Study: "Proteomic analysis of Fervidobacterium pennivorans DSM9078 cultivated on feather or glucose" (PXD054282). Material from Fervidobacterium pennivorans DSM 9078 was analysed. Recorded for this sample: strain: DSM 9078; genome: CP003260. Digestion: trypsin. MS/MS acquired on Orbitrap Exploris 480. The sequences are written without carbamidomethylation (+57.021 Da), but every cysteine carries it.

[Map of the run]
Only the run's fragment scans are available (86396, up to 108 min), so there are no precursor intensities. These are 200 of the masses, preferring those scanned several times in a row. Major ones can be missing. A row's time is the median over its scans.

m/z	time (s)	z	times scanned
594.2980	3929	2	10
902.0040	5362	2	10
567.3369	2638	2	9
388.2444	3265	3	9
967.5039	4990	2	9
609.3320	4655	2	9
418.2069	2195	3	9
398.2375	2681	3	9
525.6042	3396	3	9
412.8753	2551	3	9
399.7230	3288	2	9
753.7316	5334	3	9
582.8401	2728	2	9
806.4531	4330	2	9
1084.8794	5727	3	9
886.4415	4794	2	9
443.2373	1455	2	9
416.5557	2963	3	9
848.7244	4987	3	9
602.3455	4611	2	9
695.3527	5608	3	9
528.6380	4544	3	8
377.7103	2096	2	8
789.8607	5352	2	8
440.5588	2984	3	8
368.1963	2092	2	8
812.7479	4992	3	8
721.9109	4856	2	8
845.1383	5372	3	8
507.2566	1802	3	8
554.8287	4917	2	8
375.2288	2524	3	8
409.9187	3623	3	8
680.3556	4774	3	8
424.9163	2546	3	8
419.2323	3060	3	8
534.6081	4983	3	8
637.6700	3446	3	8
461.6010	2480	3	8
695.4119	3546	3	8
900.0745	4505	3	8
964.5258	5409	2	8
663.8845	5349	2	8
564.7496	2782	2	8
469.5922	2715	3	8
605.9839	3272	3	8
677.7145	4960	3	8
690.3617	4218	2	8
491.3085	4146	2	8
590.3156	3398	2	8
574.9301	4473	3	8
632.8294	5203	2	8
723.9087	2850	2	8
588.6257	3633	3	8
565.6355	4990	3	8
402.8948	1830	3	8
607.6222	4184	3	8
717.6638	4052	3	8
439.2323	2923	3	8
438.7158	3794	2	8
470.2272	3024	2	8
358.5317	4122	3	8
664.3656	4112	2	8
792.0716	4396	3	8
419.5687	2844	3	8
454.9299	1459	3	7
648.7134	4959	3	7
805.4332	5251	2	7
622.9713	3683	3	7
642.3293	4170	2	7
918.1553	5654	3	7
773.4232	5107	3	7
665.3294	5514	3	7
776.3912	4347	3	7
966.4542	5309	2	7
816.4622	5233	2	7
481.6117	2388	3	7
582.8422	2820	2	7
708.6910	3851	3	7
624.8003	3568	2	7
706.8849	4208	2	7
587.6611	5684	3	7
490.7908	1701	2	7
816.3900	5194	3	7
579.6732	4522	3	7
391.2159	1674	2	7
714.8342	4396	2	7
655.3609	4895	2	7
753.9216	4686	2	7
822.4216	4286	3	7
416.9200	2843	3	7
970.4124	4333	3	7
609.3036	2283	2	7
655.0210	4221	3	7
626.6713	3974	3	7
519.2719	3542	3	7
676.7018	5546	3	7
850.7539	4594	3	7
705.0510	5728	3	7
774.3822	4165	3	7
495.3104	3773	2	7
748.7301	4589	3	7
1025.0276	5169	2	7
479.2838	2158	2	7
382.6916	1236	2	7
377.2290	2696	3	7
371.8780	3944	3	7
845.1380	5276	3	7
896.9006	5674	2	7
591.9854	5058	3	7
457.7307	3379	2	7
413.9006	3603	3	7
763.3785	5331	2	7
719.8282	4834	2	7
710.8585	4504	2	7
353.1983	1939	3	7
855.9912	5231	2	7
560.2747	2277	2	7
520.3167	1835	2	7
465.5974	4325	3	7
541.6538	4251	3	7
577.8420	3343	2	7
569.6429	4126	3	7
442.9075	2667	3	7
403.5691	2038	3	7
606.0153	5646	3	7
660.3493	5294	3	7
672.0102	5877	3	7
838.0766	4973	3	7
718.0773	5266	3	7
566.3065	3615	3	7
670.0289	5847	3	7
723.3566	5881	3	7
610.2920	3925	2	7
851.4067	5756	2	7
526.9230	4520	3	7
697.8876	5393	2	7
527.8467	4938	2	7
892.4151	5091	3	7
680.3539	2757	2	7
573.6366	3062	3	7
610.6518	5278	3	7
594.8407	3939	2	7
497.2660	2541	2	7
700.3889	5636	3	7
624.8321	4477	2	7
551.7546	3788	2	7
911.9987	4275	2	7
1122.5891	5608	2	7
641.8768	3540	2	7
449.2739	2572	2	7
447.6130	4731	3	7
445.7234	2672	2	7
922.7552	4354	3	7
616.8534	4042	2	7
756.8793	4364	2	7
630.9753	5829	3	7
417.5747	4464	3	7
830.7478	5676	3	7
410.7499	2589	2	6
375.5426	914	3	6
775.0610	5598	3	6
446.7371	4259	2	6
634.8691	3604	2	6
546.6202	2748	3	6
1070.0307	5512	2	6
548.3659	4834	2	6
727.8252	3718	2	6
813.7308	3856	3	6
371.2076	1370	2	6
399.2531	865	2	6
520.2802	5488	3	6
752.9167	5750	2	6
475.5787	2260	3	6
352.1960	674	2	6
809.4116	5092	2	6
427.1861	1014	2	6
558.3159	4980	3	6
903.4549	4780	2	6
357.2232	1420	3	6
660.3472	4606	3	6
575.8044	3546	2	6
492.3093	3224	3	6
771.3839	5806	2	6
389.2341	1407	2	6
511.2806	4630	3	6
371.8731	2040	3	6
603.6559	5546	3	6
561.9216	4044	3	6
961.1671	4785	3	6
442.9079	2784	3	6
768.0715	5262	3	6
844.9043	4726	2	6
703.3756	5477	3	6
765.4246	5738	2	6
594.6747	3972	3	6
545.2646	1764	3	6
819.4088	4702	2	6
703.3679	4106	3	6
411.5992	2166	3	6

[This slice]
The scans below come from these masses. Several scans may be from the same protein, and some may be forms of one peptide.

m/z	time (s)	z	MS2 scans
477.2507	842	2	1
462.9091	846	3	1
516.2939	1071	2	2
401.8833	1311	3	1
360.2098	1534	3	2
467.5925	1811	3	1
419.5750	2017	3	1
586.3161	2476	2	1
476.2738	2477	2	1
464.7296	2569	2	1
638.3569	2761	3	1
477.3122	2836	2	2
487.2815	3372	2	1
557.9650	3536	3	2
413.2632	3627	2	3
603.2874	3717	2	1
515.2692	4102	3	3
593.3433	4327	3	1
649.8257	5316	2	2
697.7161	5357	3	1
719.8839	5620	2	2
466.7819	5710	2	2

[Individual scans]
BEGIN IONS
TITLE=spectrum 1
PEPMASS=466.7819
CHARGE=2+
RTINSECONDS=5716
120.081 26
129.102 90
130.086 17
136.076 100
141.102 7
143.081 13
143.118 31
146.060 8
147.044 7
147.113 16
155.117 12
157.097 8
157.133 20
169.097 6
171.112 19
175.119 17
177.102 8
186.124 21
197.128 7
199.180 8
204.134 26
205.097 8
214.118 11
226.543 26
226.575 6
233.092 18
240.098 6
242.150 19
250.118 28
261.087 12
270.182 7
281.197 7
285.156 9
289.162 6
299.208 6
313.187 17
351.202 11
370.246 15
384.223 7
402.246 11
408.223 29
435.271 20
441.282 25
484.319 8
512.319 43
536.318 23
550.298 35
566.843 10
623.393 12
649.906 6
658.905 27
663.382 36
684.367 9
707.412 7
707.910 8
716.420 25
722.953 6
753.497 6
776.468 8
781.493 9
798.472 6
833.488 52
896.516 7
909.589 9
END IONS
Call: VGLIDLFR
Certainty: 99%
Runners-up: none
From: Diguanylate cyclase (GGDEF) domain-containing protein (Ferpe_1566, H9UDP0)
Marked peaks: 129.10 = a2, 833.49 = y7, 663.38 = y5, 550.30 = y4, 120.08 = imm F, 435.27 = y3, 175.12 = y1, 776.47 = y6, 157.10 = b2, 270.18 = b3

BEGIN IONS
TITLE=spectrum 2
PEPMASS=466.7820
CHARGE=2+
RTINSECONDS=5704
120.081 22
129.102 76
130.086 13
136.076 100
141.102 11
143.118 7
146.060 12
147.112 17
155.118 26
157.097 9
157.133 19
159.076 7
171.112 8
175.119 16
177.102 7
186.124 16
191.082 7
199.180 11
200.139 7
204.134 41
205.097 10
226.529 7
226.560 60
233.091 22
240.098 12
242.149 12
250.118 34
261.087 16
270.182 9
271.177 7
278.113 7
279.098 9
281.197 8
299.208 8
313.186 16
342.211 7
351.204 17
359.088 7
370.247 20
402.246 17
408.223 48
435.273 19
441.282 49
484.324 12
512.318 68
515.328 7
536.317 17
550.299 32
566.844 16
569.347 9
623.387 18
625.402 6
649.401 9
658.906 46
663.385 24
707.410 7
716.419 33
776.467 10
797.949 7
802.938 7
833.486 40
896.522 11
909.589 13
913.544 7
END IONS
The same precursor as scan 1 and at about the same time. Recurring here: that scan's b2, b3, y1, y3, y4, y5, y6 and y7.
Call: VGLIDLFR
Certainty: 99%
Runners-up: none
From: Diguanylate cyclase (GGDEF) domain-containing protein (Ferpe_1566, H9UDP0)
Marked peaks: 129.10 = a2, 833.49 = y7, 550.30 = y4, 663.39 = y5, 120.08 = imm F, 435.27 = y3, 175.12 = y1, 776.47 = y6, 157.10 = b2, 270.18 = b3

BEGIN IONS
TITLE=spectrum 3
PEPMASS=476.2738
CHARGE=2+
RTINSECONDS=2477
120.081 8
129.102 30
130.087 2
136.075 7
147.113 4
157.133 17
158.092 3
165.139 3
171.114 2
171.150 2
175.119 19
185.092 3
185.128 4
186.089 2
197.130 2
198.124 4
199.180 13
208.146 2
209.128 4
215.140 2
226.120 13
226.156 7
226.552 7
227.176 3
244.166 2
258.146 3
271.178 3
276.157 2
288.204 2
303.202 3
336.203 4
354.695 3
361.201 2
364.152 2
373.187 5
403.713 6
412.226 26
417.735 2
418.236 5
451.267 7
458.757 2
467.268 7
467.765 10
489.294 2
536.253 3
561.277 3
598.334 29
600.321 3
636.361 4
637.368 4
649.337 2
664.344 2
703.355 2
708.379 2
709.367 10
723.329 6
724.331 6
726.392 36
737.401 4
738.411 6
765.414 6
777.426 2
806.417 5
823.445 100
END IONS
Call: KPQFYIR
Certainty: 99%
Runners-up: none
From: Elongation factor Tu (tuf, H9UD99)
Marked peaks: 823.45 = y6, 726.39 = y5, 598.33 = y4, 412.23 = y6^2+, 175.12 = y1, 226.12 = internal PQ, 467.77 = precursor-NH3^2+, 709.37 = y5-NH3, 120.08 = imm F, 136.08 = imm Y, 226.16 = b2, 451.27 = y3, 467.27 = precursor-H2O^2+, 403.71 = y6-NH3^2+, 373.19 = internal PQF, 806.42 = y6-NH3, 336.20 = b3-H2O, 198.12 = internal PQ-CO, 209.13 = b2-NH3, 158.09 = y1-NH3, 271.18 = y2-NH3, 536.25 = internal PQFY, 208.15 = b2-H2O, 288.20 = y2, 777.43 = b6, 664.34 = b5, 649.34 = internal PQFYI

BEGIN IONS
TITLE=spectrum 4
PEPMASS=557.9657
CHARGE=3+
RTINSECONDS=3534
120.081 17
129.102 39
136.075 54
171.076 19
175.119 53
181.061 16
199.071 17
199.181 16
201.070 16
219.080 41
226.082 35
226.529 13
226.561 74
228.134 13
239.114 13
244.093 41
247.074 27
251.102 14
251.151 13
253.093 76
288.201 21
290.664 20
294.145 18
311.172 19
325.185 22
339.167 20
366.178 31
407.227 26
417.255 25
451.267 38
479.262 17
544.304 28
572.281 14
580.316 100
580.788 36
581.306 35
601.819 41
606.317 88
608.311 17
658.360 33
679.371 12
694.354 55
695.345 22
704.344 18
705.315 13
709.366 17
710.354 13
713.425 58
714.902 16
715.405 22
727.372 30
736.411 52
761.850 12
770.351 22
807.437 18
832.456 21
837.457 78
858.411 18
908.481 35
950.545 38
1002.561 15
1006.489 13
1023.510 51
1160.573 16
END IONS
Call: ENLIDHLTGVYNRK
Certainty: 99%
Runners-up: none
From: Diguanylate cyclase (GGDEF) domain-containing protein (Ferpe_1566, H9UDP0)
Marked peaks: 580.32 = y4, 837.46 = y7, 136.08 = imm Y, 736.41 = y6, 244.09 = b2, 601.82 = y10^2+, 129.10 = y1-H2O, 950.55 = y8, 226.08 = b2-H2O, 658.36 = y11^2+, 366.18 = internal IDH, 544.30 = y9^2+, 417.26 = y3, 715.41 = y12^2+ isotope, 339.17 = b3-H2O, 290.66 = y4^2+, 479.26 = internal LIDH, 714.90 = y12^2+, 705.32 = b6-NH3
Likely interfering peptide: MDYTHDTLNEYIR (3+, m/z 557.59): 175.12 = y1, 247.07 = b2, 288.20 = y2, 451.27 = y3, 694.35 = y5, 807.44 = y6, 908.48 = y7, 1023.51 = y8, 1160.57 = y9

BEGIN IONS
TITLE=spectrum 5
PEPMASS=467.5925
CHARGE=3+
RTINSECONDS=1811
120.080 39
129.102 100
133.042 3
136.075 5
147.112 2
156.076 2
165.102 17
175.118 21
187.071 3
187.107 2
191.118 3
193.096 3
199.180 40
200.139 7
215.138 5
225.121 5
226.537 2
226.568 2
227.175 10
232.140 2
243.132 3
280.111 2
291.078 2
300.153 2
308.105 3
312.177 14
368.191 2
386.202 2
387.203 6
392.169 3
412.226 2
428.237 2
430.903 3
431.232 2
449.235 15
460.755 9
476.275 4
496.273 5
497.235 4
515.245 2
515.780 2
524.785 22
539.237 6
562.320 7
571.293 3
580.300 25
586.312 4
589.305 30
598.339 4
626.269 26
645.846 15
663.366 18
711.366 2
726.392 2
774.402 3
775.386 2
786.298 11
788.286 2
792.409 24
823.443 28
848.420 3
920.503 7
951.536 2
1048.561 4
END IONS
Relative to scan 3, this peptide measures about 449.22 Da heavier. Shared peaks include scan 3's y1, y4, y5, y6 and y6^2+.
Call: TKGYKPQFYIR
Certainty: 70%
Runners-up: none
From: Elongation factor Tu (tuf, H9UD99), if the peptide is right
Marked peaks: 120.08 = imm F, 823.44 = y6, 175.12 = y1, 136.08 = imm Y, 586.31 = y9^2+, 598.34 = y4, 476.28 = y7^2+, 412.23 = y6^2+, 951.54 = y7, 726.39 = y5

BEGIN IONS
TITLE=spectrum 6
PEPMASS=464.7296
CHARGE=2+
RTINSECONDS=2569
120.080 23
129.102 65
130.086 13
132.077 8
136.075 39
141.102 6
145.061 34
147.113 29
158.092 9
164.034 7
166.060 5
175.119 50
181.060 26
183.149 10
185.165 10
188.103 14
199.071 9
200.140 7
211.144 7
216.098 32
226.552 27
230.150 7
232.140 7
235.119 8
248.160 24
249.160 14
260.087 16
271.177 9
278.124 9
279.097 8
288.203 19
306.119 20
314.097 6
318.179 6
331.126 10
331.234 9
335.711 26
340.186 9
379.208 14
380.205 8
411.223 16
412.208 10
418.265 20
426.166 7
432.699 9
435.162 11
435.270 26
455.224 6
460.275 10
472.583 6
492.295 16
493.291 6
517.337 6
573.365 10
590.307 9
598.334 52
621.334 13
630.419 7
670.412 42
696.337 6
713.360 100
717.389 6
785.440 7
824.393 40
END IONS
Call: SQDYFIR
Certainty: 99%
Runners-up: none
From: Diguanylate cyclase (GGDEF) domain-containing protein (Ferpe_1566, H9UDP0)
Marked peaks: 713.36 = y5, 598.33 = y4, 175.12 = y1, 824.39 = y6-NH3, 136.08 = imm Y, 216.10 = b2, 435.27 = y3, 120.08 = imm F, 288.20 = y2, 188.10 = a2, 412.21 = y6-H2O^2+, 331.13 = b3, 271.18 = y2-NH3, 199.07 = b2-NH3, 158.09 = y1-NH3, 279.10 = internal DY, 426.17 = internal DYF, 696.34 = y5-NH3, 314.10 = b3-NH3
Likely interfering peptide: SGDPIEALK (2+, m/z 465.25): 145.06 = b2, 147.11 = y1, 260.09 = b3, 331.23 = y3, 460.28 = y4, 670.41 = y6, 785.44 = y7

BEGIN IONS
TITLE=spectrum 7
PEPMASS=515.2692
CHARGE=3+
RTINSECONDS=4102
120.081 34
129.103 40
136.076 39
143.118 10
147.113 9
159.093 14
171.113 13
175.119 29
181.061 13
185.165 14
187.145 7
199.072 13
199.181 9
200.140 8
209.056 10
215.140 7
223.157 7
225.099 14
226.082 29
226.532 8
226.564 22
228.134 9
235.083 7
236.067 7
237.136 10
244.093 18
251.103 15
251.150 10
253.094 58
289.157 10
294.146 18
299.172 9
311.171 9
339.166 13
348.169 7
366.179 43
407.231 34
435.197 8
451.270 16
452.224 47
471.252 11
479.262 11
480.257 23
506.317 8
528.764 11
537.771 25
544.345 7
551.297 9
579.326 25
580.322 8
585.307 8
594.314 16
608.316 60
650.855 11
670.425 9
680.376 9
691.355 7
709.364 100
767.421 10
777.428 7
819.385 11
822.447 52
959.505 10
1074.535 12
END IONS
Compared with scan 4, the neutral mass is about 128.09 Da lighter. Recurring here: scan 4's b2. Moved by the same mass, divided by the ion's charge: that scan's y4 to 452.22 (y3 here), y6 to 608.32 (y5 here), y7 to 709.36 (y6 here), y8 to 822.45 (y7 here), y9^2+ to 480.26 (y8^2+ here).
Call: ENLIDHLTGVYNR
Certainty: 99%
Runners-up: none
From: Diguanylate cyclase (GGDEF) domain-containing protein (Ferpe_1566, H9UDP0)
Marked peaks: 709.36 = y6, 608.32 = y5, 253.09 = internal DH, 822.45 = y7, 452.22 = y3, 366.18 = internal IDH, 136.08 = imm Y, 175.12 = y1, 226.08 = b2-H2O, 537.77 = y9^2+, 480.26 = y8^2+, 244.09 = b2, 594.31 = y10^2+, 225.10 = internal DH-CO, 339.17 = b3-H2O, 1074.54 = y9, 528.76 = y9-H2O^2+, 479.26 = internal LIDH, 471.25 = y8-H2O^2+, 650.86 = y11^2+, 959.51 = y8, 251.15 = internal HL, 551.30 = y4, 228.13 = internal NL, 585.31 = y10-H2O^2+, 435.20 = y3-NH3, 200.14 = internal NL-CO, 691.36 = y6-H2O, 215.14 = internal LT, 223.16 = internal HL-CO, 187.15 = internal LT-CO
Likely interfering peptide: GLVHVFNPTQYIR (3+, m/z 515.29): 171.11 = b2, 451.27 = y3, 579.33 = y4, 680.38 = y5, 767.42 = b7, 777.43 = y6

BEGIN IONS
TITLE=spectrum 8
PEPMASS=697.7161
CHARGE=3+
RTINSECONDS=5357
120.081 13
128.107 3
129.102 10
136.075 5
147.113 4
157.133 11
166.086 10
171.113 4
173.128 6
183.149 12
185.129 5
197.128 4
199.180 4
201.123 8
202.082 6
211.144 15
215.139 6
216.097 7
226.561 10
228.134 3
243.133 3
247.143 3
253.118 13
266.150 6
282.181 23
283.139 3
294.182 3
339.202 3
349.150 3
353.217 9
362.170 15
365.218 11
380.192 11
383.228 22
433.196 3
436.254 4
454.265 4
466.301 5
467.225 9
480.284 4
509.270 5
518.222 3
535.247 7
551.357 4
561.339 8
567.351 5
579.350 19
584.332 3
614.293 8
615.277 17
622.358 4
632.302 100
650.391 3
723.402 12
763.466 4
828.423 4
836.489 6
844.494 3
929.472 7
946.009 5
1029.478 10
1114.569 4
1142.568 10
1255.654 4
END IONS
Call: VTIEERDEGILITLTNFK
Certainty: 99%
Runners-up: none
From: Flagellar motor protein (Ferpe_0036, H9U9K5)
Marked peaks: 120.08 = imm F, 723.40 = y6, 1142.57 = b10, 129.10 = y1-H2O, 1029.48 = b9, 201.12 = b2, 836.49 = y7, 173.13 = a2, 509.27 = y4, 946.01 = y16^2+, 1255.65 = b11, 147.11 = y1, 1114.57 = a10, 622.36 = y5, 294.18 = y2

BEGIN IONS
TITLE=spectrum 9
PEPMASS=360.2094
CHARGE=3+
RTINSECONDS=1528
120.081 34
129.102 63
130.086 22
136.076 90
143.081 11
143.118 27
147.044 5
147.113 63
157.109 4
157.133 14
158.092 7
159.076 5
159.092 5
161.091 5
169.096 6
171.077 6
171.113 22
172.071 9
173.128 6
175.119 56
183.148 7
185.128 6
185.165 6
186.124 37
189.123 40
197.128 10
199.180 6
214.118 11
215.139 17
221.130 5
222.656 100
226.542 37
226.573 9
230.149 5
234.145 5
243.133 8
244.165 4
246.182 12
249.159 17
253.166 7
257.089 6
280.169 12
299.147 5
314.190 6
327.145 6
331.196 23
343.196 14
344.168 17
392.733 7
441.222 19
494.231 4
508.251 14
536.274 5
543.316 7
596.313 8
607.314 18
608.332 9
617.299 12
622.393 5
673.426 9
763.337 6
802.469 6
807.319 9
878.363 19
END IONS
Call: YIELTKPSK
Certainty: 95%
Runners-up: none
From: Diguanylate cyclase (GGDEF) domain-containing protein (Ferpe_1566, H9UDP0)
Marked peaks: 136.08 = imm Y, 129.10 = y1-H2O, 147.11 = y1, 331.20 = y3, 130.09 = y1-NH3, 249.16 = a2, 673.43 = y6, 392.73 = y7-H2O^2+, 543.32 = y5-NH3, 802.47 = y7, 230.15 = y4^2+, 234.15 = y2

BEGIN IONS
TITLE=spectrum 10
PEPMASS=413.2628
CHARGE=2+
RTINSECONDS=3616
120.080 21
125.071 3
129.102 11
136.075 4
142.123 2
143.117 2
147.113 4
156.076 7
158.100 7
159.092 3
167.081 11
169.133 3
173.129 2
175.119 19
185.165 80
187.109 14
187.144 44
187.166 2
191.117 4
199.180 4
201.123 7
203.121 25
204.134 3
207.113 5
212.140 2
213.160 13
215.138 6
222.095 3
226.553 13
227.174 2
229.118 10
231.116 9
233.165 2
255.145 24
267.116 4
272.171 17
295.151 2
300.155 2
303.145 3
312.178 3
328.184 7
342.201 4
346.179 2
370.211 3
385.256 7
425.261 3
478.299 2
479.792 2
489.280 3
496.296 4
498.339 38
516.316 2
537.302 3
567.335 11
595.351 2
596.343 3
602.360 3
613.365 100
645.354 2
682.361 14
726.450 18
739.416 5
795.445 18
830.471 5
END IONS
Call: VIDLIPR
Certainty: 99%
Runners-up: none
From: Diguanylate cyclase (GGDEF) domain-containing protein (Ferpe_1566, H9UDP0)
Marked peaks: 613.37 = y5, 185.17 = a2, 498.34 = y4, 255.15 = y2-NH3, 175.12 = y1, 726.45 = y6, 272.17 = y2, 213.16 = b2, 229.12 = internal ID, 385.26 = y3, 201.12 = internal ID-CO, 328.18 = b3, 199.18 = internal LI-CO, 342.20 = internal IDL, 596.34 = y5-NH3, 227.17 = internal LI, 595.35 = y5-H2O
Likely interfering peptide: TIMVLDAAIHR (3+, m/z 413.90): 215.14 = b2, 312.18 = y2, 346.18 = b3, 425.26 = y3, 496.30 = y4, 567.34 = y5, 682.36 = y6, 795.45 = y7

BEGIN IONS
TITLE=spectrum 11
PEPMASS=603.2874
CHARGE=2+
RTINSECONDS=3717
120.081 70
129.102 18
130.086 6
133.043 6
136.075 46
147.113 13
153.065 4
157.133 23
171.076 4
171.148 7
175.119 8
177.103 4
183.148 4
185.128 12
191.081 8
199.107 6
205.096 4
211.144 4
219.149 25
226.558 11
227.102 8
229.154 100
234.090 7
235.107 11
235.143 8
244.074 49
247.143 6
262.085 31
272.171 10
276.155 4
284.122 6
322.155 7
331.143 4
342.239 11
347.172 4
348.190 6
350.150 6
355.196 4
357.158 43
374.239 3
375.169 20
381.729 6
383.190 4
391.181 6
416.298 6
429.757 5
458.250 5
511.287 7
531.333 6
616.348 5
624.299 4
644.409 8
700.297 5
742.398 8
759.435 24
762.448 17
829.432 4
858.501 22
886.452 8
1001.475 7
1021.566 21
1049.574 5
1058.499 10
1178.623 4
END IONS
Call: FGDGSGNLWPR
Certainty: 95%
Runners-up: none
From: Diguanylate cyclase (GGDEF) domain-containing protein (Ferpe_1566, H9UDP0)
Marked peaks: 120.08 = imm F, 1058.50 = y10, 272.17 = y2, 742.40 = y6, 175.12 = y1, 886.45 = y8, 1001.48 = y9, 458.25 = y3, 829.43 = y7, 177.10 = a2, 205.10 = b2

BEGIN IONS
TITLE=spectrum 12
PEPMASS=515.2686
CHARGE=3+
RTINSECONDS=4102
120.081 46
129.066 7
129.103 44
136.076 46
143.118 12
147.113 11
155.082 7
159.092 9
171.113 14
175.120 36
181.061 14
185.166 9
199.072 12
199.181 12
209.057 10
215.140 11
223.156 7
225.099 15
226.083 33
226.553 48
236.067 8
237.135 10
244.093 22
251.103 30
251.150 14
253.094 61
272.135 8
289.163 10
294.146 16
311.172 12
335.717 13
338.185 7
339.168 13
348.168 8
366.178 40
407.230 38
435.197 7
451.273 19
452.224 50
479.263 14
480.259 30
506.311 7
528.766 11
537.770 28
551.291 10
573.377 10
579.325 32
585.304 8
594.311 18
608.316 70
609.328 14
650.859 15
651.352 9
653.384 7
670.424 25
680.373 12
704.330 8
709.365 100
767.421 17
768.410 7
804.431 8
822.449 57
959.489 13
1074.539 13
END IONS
Same precursor as scan 7 and at about the same time. The peaks in common include that scan's y5, y6, y7, y8^2+, y9, y9^2+, y10^2+ and y11^2+.
Call: ENLIDHLTGVYNR
Certainty: 99%
Runners-up: none
From: Diguanylate cyclase (GGDEF) domain-containing protein (Ferpe_1566, H9UDP0)
Marked peaks: 709.37 = y6, 608.32 = y5, 253.09 = internal DH, 822.45 = y7, 452.22 = y3, 136.08 = imm Y, 366.18 = internal IDH, 175.12 = y1, 226.08 = b2-H2O, 480.26 = y8^2+, 537.77 = y9^2+, 244.09 = b2, 594.31 = y10^2+, 225.10 = internal DH-CO, 650.86 = y11^2+, 479.26 = internal LIDH, 251.15 = internal HL, 339.17 = b3-H2O, 1074.54 = y9, 528.77 = y9-H2O^2+, 215.14 = internal LT, 289.16 = y2, 551.29 = y4, 272.14 = y2-NH3, 804.43 = y7-H2O, 704.33 = b6-H2O, 585.30 = y10-H2O^2+, 435.20 = y3-NH3, 223.16 = internal HL-CO
Likely interfering peptide: GLVHVFNPTQYIR (3+, m/z 515.29): 171.11 = b2, 506.31 = b5, 579.33 = y4, 680.37 = y5, 767.42 = b7

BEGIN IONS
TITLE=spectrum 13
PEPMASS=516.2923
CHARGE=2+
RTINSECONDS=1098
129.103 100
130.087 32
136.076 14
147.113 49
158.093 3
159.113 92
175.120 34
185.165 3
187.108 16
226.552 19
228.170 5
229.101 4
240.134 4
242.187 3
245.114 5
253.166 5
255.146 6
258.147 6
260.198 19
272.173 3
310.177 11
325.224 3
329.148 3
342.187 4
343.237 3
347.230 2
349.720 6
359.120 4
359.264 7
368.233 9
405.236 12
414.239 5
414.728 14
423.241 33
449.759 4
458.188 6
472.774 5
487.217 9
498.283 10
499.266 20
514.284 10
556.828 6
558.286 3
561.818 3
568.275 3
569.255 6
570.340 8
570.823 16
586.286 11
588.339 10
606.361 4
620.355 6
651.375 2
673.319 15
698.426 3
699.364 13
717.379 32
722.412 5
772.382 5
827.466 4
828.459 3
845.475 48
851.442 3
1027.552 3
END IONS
Call: SVKENDVLK
Certainty: 99%
Runners-up: none
From: Diguanylate cyclase (GGDEF) domain-containing protein (Ferpe_1566, H9UDP0)
Marked peaks: 129.10 = y1-H2O, 159.11 = a2, 147.11 = y1, 845.48 = y7, 423.24 = y7^2+, 130.09 = y1-NH3, 717.38 = y6, 260.20 = y2, 187.11 = b2, 673.32 = b6, 414.73 = y7-NH3^2+, 699.36 = y6-H2O, 588.34 = y5, 487.22 = internal KEND, 359.26 = y3, 258.15 = internal KE, 458.19 = internal ENDV, 414.24 = y7-H2O^2+, 772.38 = b7, 472.77 = y8^2+, 228.17 = internal VK, 240.13 = internal KE-H2O, 827.47 = y7-H2O, 359.12 = internal END, 329.15 = internal NDV, 558.29 = b5, 242.19 = y2-H2O

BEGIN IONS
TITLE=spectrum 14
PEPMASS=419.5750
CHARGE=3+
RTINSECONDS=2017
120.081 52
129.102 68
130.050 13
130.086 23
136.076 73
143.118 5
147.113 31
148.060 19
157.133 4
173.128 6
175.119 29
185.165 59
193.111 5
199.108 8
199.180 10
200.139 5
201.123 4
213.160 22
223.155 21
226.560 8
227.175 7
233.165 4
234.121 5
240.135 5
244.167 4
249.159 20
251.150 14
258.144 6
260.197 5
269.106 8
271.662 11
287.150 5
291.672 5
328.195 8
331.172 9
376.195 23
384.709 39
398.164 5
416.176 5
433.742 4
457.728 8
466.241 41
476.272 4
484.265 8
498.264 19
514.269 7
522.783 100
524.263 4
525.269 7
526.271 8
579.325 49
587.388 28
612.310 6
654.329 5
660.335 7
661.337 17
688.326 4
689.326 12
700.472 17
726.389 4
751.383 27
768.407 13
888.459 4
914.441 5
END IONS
Call: VLLYPERPNR
Certainty: 98%
Runners-up: none
From: Diguanylate cyclase (GGDEF) domain-containing protein (Ferpe_1566, H9UDP0)
Marked peaks: 522.78 = y8^2+, 136.08 = imm Y, 185.17 = a2, 579.33 = y9^2+, 466.24 = y7^2+, 384.71 = y6^2+, 175.12 = y1, 751.38 = y6-NH3, 376.20 = y6-NH3^2+, 213.16 = b2, 768.41 = y6, 271.66 = y4^2+, 199.18 = internal LL-CO, 457.73 = y7-NH3^2+, 227.18 = internal LL, 514.27 = y8-NH3^2+, 654.33 = y5-NH3, 914.44 = y7-NH3, 476.27 = b8-NH3^2+

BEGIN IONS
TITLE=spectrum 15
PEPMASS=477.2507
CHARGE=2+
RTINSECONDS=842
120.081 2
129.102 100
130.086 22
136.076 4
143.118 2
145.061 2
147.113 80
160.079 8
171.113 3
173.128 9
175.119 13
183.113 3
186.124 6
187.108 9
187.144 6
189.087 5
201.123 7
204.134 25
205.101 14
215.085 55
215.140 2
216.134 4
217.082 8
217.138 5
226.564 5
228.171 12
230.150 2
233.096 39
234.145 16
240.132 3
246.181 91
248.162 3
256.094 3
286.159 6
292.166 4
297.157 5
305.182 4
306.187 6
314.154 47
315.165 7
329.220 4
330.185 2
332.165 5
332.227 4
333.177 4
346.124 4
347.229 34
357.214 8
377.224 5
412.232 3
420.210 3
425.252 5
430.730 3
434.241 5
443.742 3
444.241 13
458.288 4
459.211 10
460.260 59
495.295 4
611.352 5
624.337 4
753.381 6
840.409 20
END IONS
Call: ISEEYKGK
Certainty: 85%
Runners-up: LSEEYKGK (15%)
From: Flagellar motor protein (Ferpe_0036, H9U9K5)
Marked peaks (top candidate): 129.10 = y1-H2O, 147.11 = y1, 204.13 = y2, 130.09 = y1-NH3, 840.41 = y7, 459.21 = b4, 187.11 = y2-NH3, 173.13 = a2, 201.12 = b2, 753.38 = y6, 186.12 = y2-H2O, 624.34 = y5, 332.23 = y3, 346.12 = internal SEE, 495.30 = y4, 136.08 = imm Y, 183.11 = b2-H2O

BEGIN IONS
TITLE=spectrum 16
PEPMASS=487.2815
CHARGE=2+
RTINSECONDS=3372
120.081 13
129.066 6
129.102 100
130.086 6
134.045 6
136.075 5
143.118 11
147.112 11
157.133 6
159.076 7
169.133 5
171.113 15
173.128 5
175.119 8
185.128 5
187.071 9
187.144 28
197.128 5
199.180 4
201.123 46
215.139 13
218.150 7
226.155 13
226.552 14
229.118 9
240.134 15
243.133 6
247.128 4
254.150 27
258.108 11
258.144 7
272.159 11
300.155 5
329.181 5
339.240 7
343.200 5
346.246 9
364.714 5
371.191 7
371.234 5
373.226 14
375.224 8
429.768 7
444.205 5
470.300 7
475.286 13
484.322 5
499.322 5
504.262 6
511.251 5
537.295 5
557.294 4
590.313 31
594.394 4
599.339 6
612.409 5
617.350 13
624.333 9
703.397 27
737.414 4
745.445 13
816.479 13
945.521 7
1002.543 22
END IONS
Call: LSGIVEEVK
Certainty: 98%
Runners-up: none
Marked peaks: 129.10 = y1-H2O, 201.12 = b2, 240.13 = b3-H2O, 147.11 = y1, 375.22 = y3, 470.30 = b5, 258.14 = b3, 504.26 = y4, 130.09 = y1-NH3, 599.34 = b6, 173.13 = a2

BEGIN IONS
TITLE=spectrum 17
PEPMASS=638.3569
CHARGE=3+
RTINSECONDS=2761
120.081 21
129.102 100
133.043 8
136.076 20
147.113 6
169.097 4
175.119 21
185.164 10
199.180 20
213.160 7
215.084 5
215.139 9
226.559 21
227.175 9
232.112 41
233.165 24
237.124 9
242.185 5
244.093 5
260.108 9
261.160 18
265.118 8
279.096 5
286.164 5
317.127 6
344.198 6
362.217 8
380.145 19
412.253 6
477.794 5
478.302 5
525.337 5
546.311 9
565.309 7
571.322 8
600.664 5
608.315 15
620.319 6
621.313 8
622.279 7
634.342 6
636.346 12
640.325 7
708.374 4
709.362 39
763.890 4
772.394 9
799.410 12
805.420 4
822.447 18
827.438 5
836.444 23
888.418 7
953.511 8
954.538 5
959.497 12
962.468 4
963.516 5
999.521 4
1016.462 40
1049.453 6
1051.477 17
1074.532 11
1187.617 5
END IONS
Compared with scan 7, the neutral mass is about 369.26 Da heavier. Recurring here: scan 7's y1, y5, y6, y7, y8 and y9.
Call: LKKENLIDHLTGVYNR
Certainty: 99%
Runners-up: none
From: Diguanylate cyclase (GGDEF) domain-containing protein (Ferpe_1566, H9UDP0)
Marked peaks: 709.36 = y6, 836.44 = y14^2+, 175.12 = y1, 136.08 = imm Y, 822.45 = y7, 608.32 = y5, 959.50 = y8, 1074.53 = y9, 772.39 = y13^2+, 546.31 = b9^2+, 827.44 = y14-H2O^2+, 1187.62 = y10, 600.66 = y15^3+, 242.19 = b2, 805.42 = y7-NH3, 763.89 = y13-NH3^2+

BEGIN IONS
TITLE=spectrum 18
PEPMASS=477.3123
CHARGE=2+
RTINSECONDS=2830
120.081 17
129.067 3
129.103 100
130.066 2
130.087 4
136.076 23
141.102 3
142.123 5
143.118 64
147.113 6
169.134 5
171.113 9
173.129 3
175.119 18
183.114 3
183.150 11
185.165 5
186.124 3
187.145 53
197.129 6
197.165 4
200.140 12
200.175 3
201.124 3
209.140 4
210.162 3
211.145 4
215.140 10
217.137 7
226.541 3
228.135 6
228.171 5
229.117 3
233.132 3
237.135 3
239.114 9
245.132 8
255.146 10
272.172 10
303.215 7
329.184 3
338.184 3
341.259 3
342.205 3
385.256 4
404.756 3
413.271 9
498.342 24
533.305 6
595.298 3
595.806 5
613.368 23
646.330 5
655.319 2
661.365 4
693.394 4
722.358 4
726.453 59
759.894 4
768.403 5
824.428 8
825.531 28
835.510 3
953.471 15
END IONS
Relative to scan 10, this peptide measures about 128.10 Da heavier. Recurring here: scan 10's y1, y2, y3, y4, y5 and y6. Shifted by that mass: that scan's b2 to 341.26 (b3 here).
Call: KVIDLIPR
Certainty: 99%
Runners-up: none
From: Diguanylate cyclase (GGDEF) domain-containing protein (Ferpe_1566, H9UDP0)
Marked peaks: 726.45 = y6, 498.34 = y4, 613.37 = y5, 175.12 = y1, 272.17 = y2, 255.15 = y2-NH3, 228.17 = b2, 211.15 = b2-NH3, 385.26 = y3, 200.18 = a2, 210.16 = b2-H2O, 342.21 = internal IDL, 341.26 = b3

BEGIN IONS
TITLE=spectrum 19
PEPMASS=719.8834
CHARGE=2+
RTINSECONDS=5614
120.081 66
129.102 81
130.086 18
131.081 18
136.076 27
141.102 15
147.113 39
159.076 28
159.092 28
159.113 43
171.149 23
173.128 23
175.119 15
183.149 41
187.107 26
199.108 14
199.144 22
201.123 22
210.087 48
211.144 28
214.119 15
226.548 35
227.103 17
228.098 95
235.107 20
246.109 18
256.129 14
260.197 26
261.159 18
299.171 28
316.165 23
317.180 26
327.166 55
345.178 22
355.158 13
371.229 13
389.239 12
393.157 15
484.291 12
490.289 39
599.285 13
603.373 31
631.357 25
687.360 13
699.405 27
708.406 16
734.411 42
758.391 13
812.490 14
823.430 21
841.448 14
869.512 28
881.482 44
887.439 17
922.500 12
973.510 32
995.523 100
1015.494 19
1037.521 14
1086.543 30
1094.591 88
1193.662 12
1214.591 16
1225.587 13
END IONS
Call: ASSVVNFMLTELK
Certainty: 99%
Runners-up: none
From: Flagellar motor protein (Ferpe_0036, H9U9K5)
Marked peaks: 995.52 = y8, 228.10 = b3-H2O, 1094.59 = y9, 129.10 = y1-H2O, 120.08 = imm F, 327.17 = b4-H2O, 881.48 = y7, 159.11 = internal SV-CO, 734.41 = y6, 490.29 = y4, 147.11 = y1, 603.37 = y5, 159.08 = b2, 260.20 = y2, 187.11 = internal SV, 317.18 = a4, 171.15 = internal VV-CO, 345.18 = b4, 199.14 = internal VV, 246.11 = b3, 131.08 = a2, 130.09 = y1-NH3, 393.16 = internal NFM, 214.12 = internal VN, 371.23 = y3-H2O, 389.24 = y3, 1193.66 = y10
Likely interfering peptide: KLNTELIGLSIDQVFSHIK (3+, m/z 719.07): 484.29 = y4, 631.36 = y5, 699.41 = b6, 812.49 = b7, 869.51 = b8, 973.51 = y8

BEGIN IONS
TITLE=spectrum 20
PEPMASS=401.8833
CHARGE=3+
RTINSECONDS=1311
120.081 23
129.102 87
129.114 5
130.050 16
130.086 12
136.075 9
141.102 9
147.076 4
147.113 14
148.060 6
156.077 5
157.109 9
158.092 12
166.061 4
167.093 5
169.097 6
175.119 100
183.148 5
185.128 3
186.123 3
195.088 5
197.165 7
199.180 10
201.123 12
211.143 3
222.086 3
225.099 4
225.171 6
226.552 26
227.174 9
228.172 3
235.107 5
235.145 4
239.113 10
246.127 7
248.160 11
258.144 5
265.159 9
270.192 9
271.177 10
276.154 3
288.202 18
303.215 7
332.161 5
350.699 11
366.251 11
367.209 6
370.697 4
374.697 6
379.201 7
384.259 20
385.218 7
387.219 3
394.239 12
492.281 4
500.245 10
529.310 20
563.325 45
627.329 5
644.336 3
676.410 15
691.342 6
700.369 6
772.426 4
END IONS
Call: FKDLSISHEK
Certainty: 45%
Runners-up: FKDISISHEK (45%)
From: Diguanylate cyclase (GGDEF) domain-containing protein (Ferpe_1566, H9UDP0)
Marked peaks (top candidate): 129.10 = y1-H2O, 120.08 = imm F, 147.11 = y1, 130.09 = y1-NH3, 500.25 = y4, 700.37 = y6, 258.14 = y2-H2O, 387.22 = b7-H2O^2+, 276.15 = y2
Likely interfering peptide: KIAIMTK (2+, m/z 402.75): 248.16 = y2, 379.20 = y3, 492.28 = y4, 563.33 = y5, 676.41 = y6

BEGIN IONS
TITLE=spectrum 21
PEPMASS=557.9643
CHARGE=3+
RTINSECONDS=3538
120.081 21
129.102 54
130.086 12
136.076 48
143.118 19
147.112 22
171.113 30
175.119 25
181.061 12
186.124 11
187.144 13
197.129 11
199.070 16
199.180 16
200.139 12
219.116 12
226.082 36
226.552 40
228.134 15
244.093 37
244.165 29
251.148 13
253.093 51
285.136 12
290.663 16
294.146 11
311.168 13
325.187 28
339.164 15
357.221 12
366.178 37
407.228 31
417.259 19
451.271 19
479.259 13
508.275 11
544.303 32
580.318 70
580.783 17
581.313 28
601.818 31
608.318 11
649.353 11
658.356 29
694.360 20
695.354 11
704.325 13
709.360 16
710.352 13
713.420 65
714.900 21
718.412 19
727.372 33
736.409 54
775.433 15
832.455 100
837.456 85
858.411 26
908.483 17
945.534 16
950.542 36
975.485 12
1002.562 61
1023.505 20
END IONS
The same precursor as scan 4 and at about the same time. Recurring here: scan 4's y4^2+, y6, y7, y8, y9^2+, y10^2+, y11^2+ and y12^2+.
Call: ENLIDHLTGVYNRK
Certainty: 99%
Runners-up: none
From: Diguanylate cyclase (GGDEF) domain-containing protein (Ferpe_1566, H9UDP0)
Marked peaks: 837.46 = y7, 580.32 = y4, 736.41 = y6, 129.10 = y1-H2O, 136.08 = imm Y, 244.09 = b2, 366.18 = internal IDH, 950.54 = y8, 226.08 = b2-H2O, 544.30 = y9^2+, 601.82 = y10^2+, 658.36 = y11^2+, 147.11 = y1, 714.90 = y12^2+, 417.26 = y3, 290.66 = y4^2+, 339.16 = b3-H2O, 479.26 = internal LIDH, 130.09 = y1-NH3, 975.49 = b9-H2O, 649.35 = y11-H2O^2+
Likely interfering peptide: IGIGGPITYPK (2+, m/z 558.33): 171.11 = b2, 244.17 = y2, 407.23 = y3, 508.28 = y4, 718.41 = y6, 775.43 = y7, 832.46 = y8, 945.53 = y9, 1002.56 = y10

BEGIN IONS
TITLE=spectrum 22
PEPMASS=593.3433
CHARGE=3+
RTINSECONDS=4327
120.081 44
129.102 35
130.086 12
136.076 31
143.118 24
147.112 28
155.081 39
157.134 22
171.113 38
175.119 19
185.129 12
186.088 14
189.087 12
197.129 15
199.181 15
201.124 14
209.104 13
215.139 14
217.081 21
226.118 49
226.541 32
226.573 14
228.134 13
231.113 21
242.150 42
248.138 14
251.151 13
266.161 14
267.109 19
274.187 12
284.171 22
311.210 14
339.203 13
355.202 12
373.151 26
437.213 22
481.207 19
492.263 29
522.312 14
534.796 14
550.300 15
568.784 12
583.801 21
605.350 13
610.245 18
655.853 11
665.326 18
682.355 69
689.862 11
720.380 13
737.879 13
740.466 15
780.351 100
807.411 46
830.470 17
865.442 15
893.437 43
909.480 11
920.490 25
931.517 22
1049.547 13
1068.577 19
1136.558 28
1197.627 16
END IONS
Call: LGAIILEHTSNIIEVR
Certainty: 99%
Runners-up: none
From: Flagellar motor protein (Ferpe_0036, H9U9K5)
Marked peaks: 242.15 = b3, 171.11 = b2, 143.12 = a2, 931.52 = y8, 175.12 = y1, 1068.58 = y9, 830.47 = y7, 1197.63 = y10, 534.80 = y9^2+, 274.19 = y2, 655.85 = y11^2+

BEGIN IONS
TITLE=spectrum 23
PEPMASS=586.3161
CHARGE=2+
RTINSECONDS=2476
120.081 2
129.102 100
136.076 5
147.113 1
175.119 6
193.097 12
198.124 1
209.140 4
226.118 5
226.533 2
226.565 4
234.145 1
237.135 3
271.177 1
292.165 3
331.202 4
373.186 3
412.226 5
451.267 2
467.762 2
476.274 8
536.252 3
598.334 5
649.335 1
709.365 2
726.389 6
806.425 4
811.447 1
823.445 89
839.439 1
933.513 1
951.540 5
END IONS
Relative to scan 3, the neutral mass is about 220.08 Da heavier. Recurring here: that scan's y1, y3, y4, y5, y6 and y6^2+.
Call: GYKPQFYIR
Certainty: 99%
Runners-up: none
From: Elongation factor Tu (tuf, H9UD99)
Marked peaks: 823.45 = y6, 193.10 = a2, 476.27 = y7^2+, 175.12 = y1, 726.39 = y5, 598.33 = y4, 136.08 = imm Y, 951.54 = y7, 412.23 = y6^2+, 226.12 = internal PQ, 806.43 = y6-NH3, 373.19 = internal PQF, 536.25 = internal PQFY, 292.17 = internal YK, 120.08 = imm F, 451.27 = y3, 709.37 = y5-NH3, 467.76 = y7-NH3^2+, 649.34 = internal PQFYI, 271.18 = y2-NH3, 198.12 = internal PQ-CO

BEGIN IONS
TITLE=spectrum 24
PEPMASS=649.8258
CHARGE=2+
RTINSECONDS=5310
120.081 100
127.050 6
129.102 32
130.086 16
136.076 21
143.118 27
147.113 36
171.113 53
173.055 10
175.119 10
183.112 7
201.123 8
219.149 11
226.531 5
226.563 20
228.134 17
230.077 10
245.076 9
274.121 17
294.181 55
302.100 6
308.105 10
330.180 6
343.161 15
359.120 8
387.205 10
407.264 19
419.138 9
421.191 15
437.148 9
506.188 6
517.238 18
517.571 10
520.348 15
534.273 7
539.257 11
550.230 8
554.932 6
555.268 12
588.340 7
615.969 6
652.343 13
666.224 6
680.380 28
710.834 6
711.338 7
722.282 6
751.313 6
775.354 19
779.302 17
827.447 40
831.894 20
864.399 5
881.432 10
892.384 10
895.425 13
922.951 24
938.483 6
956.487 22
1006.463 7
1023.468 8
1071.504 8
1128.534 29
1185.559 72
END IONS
Call: LGGDEFCLIFK
Certainty: 99%
Runners-up: none
From: Diguanylate cyclase (GGDEF) domain-containing protein (Ferpe_1566, H9UDP0)
Marked peaks: 120.08 = imm F, 1185.56 = y10, 294.18 = y2, 171.11 = b2, 827.45 = y6, 147.11 = y1, 129.10 = y1-H2O, 1128.53 = y9, 680.38 = y5, 143.12 = a2, 956.49 = y7, 407.26 = y3, 274.12 = internal CL, 779.30 = b7, 228.13 = b3, 130.09 = y1-NH3, 421.19 = internal FCL, 343.16 = b4, 520.35 = y4, 387.21 = internal CLI, 308.11 = internal FC, 892.38 = b8, 230.08 = internal GGD, 173.06 = internal GD, 437.15 = internal EFC, 245.08 = internal DE, 419.14 = internal EFC-H2O, 550.23 = internal EFCL, 359.12 = internal GGDE, 534.27 = internal FCLI, 938.48 = y7-H2O, 302.10 = internal GDE

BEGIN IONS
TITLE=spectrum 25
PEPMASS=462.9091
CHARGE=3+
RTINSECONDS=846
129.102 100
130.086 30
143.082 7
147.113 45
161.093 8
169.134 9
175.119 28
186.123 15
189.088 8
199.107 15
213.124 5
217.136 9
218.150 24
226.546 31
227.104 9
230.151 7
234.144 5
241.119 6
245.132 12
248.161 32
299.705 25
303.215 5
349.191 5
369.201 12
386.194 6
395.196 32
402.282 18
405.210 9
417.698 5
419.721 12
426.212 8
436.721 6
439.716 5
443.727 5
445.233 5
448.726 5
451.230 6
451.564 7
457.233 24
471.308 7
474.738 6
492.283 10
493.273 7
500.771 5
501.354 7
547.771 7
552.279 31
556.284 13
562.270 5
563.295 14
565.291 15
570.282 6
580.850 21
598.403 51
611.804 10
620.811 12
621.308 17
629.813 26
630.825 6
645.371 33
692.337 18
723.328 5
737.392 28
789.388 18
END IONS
Call: KEEGGRHTPFTK
Certainty: 99%
Runners-up: none
From: Elongation factor Tu (tuf, H9UD99)
Marked peaks: 129.10 = y1-H2O, 147.11 = y1, 248.16 = y2, 130.09 = y1-NH3, 629.81 = y11^2+, 457.23 = precursor-NH3^3+, 621.31 = b11^2+ isotope, 565.29 = y10^2+, 556.28 = y10-H2O^2+, 620.81 = b11^2+, 492.28 = y4, 611.80 = b11-H2O^2+, 230.15 = a2, 241.12 = b2-NH3, 570.28 = b10^2+, 500.77 = y9^2+

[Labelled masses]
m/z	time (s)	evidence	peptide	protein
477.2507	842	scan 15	ISEEYKGK	Flagellar motor protein (H9U9K5)
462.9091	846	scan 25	KEEGGRHTPFTK	tuf
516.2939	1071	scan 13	SVKENDVLK	Diguanylate cyclase (GGDEF) domain-containing protein (H9UDP0)
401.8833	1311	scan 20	FKDLSISHEK (I or L uncertain)	Diguanylate cyclase (GGDEF) domain-containing protein (H9UDP0)
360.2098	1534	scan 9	YIELTKPSK	Diguanylate cyclase (GGDEF) domain-containing protein (H9UDP0)
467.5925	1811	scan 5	TKGYKPQFYIR (uncertain)	tuf, if the peptide is right
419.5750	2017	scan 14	VLLYPERPNR	Diguanylate cyclase (GGDEF) domain-containing protein (H9UDP0)
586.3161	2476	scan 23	GYKPQFYIR	tuf
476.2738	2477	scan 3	KPQFYIR	tuf
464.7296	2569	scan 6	SQDYFIR	Diguanylate cyclase (GGDEF) domain-containing protein (H9UDP0)
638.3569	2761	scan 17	LKKENLIDHLTGVYNR	Diguanylate cyclase (GGDEF) domain-containing protein (H9UDP0)
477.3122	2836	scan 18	KVIDLIPR	Diguanylate cyclase (GGDEF) domain-containing protein (H9UDP0)
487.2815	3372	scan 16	LSGIVEEVK	-
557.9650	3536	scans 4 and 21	ENLIDHLTGVYNRK	Diguanylate cyclase (GGDEF) domain-containing protein (H9UDP0)
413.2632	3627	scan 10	VIDLIPR	Diguanylate cyclase (GGDEF) domain-containing protein (H9UDP0)
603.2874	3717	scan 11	FGDGSGNLWPR	Diguanylate cyclase (GGDEF) domain-containing protein (H9UDP0)
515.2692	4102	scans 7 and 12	ENLIDHLTGVYNR	Diguanylate cyclase (GGDEF) domain-containing protein (H9UDP0)
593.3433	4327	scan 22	LGAIILEHTSNIIEVR	Flagellar motor protein (H9U9K5)
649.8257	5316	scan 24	LGGDEFCLIFK	Diguanylate cyclase (GGDEF) domain-containing protein (H9UDP0)
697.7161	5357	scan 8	VTIEERDEGILITLTNFK	Flagellar motor protein (H9U9K5)
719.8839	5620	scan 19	ASSVVNFMLTELK	Flagellar motor protein (H9U9K5)
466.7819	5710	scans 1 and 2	VGLIDLFR	Diguanylate cyclase (GGDEF) domain-containing protein (H9UDP0)

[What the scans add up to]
- Scans 1, 2, 4, 6, 7, 9, 10, 11, 12, 13, 14, 17, 18, 20, 21 and 24: 13 peptides of Diguanylate cyclase (GGDEF) domain-containing protein (Ferpe_1566, H9UDP0). These scans cover residues 44-52, 90-100, 109-118, 147-154, 353-386 and 427-453 of its 508 residues.
- Scans 3, 23 and 25: 3 peptides of Elongation factor Tu (tuf, H9UD99). These scans cover residues 318-338 of its 399 residues. Scan 5 may belong here too.
- Scans 8, 15, 19 and 22: 4 peptides of Flagellar motor protein (Ferpe_0036, H9U9K5). These scans cover residues 88-113, 133-148 and 173-185 of its 290 residues.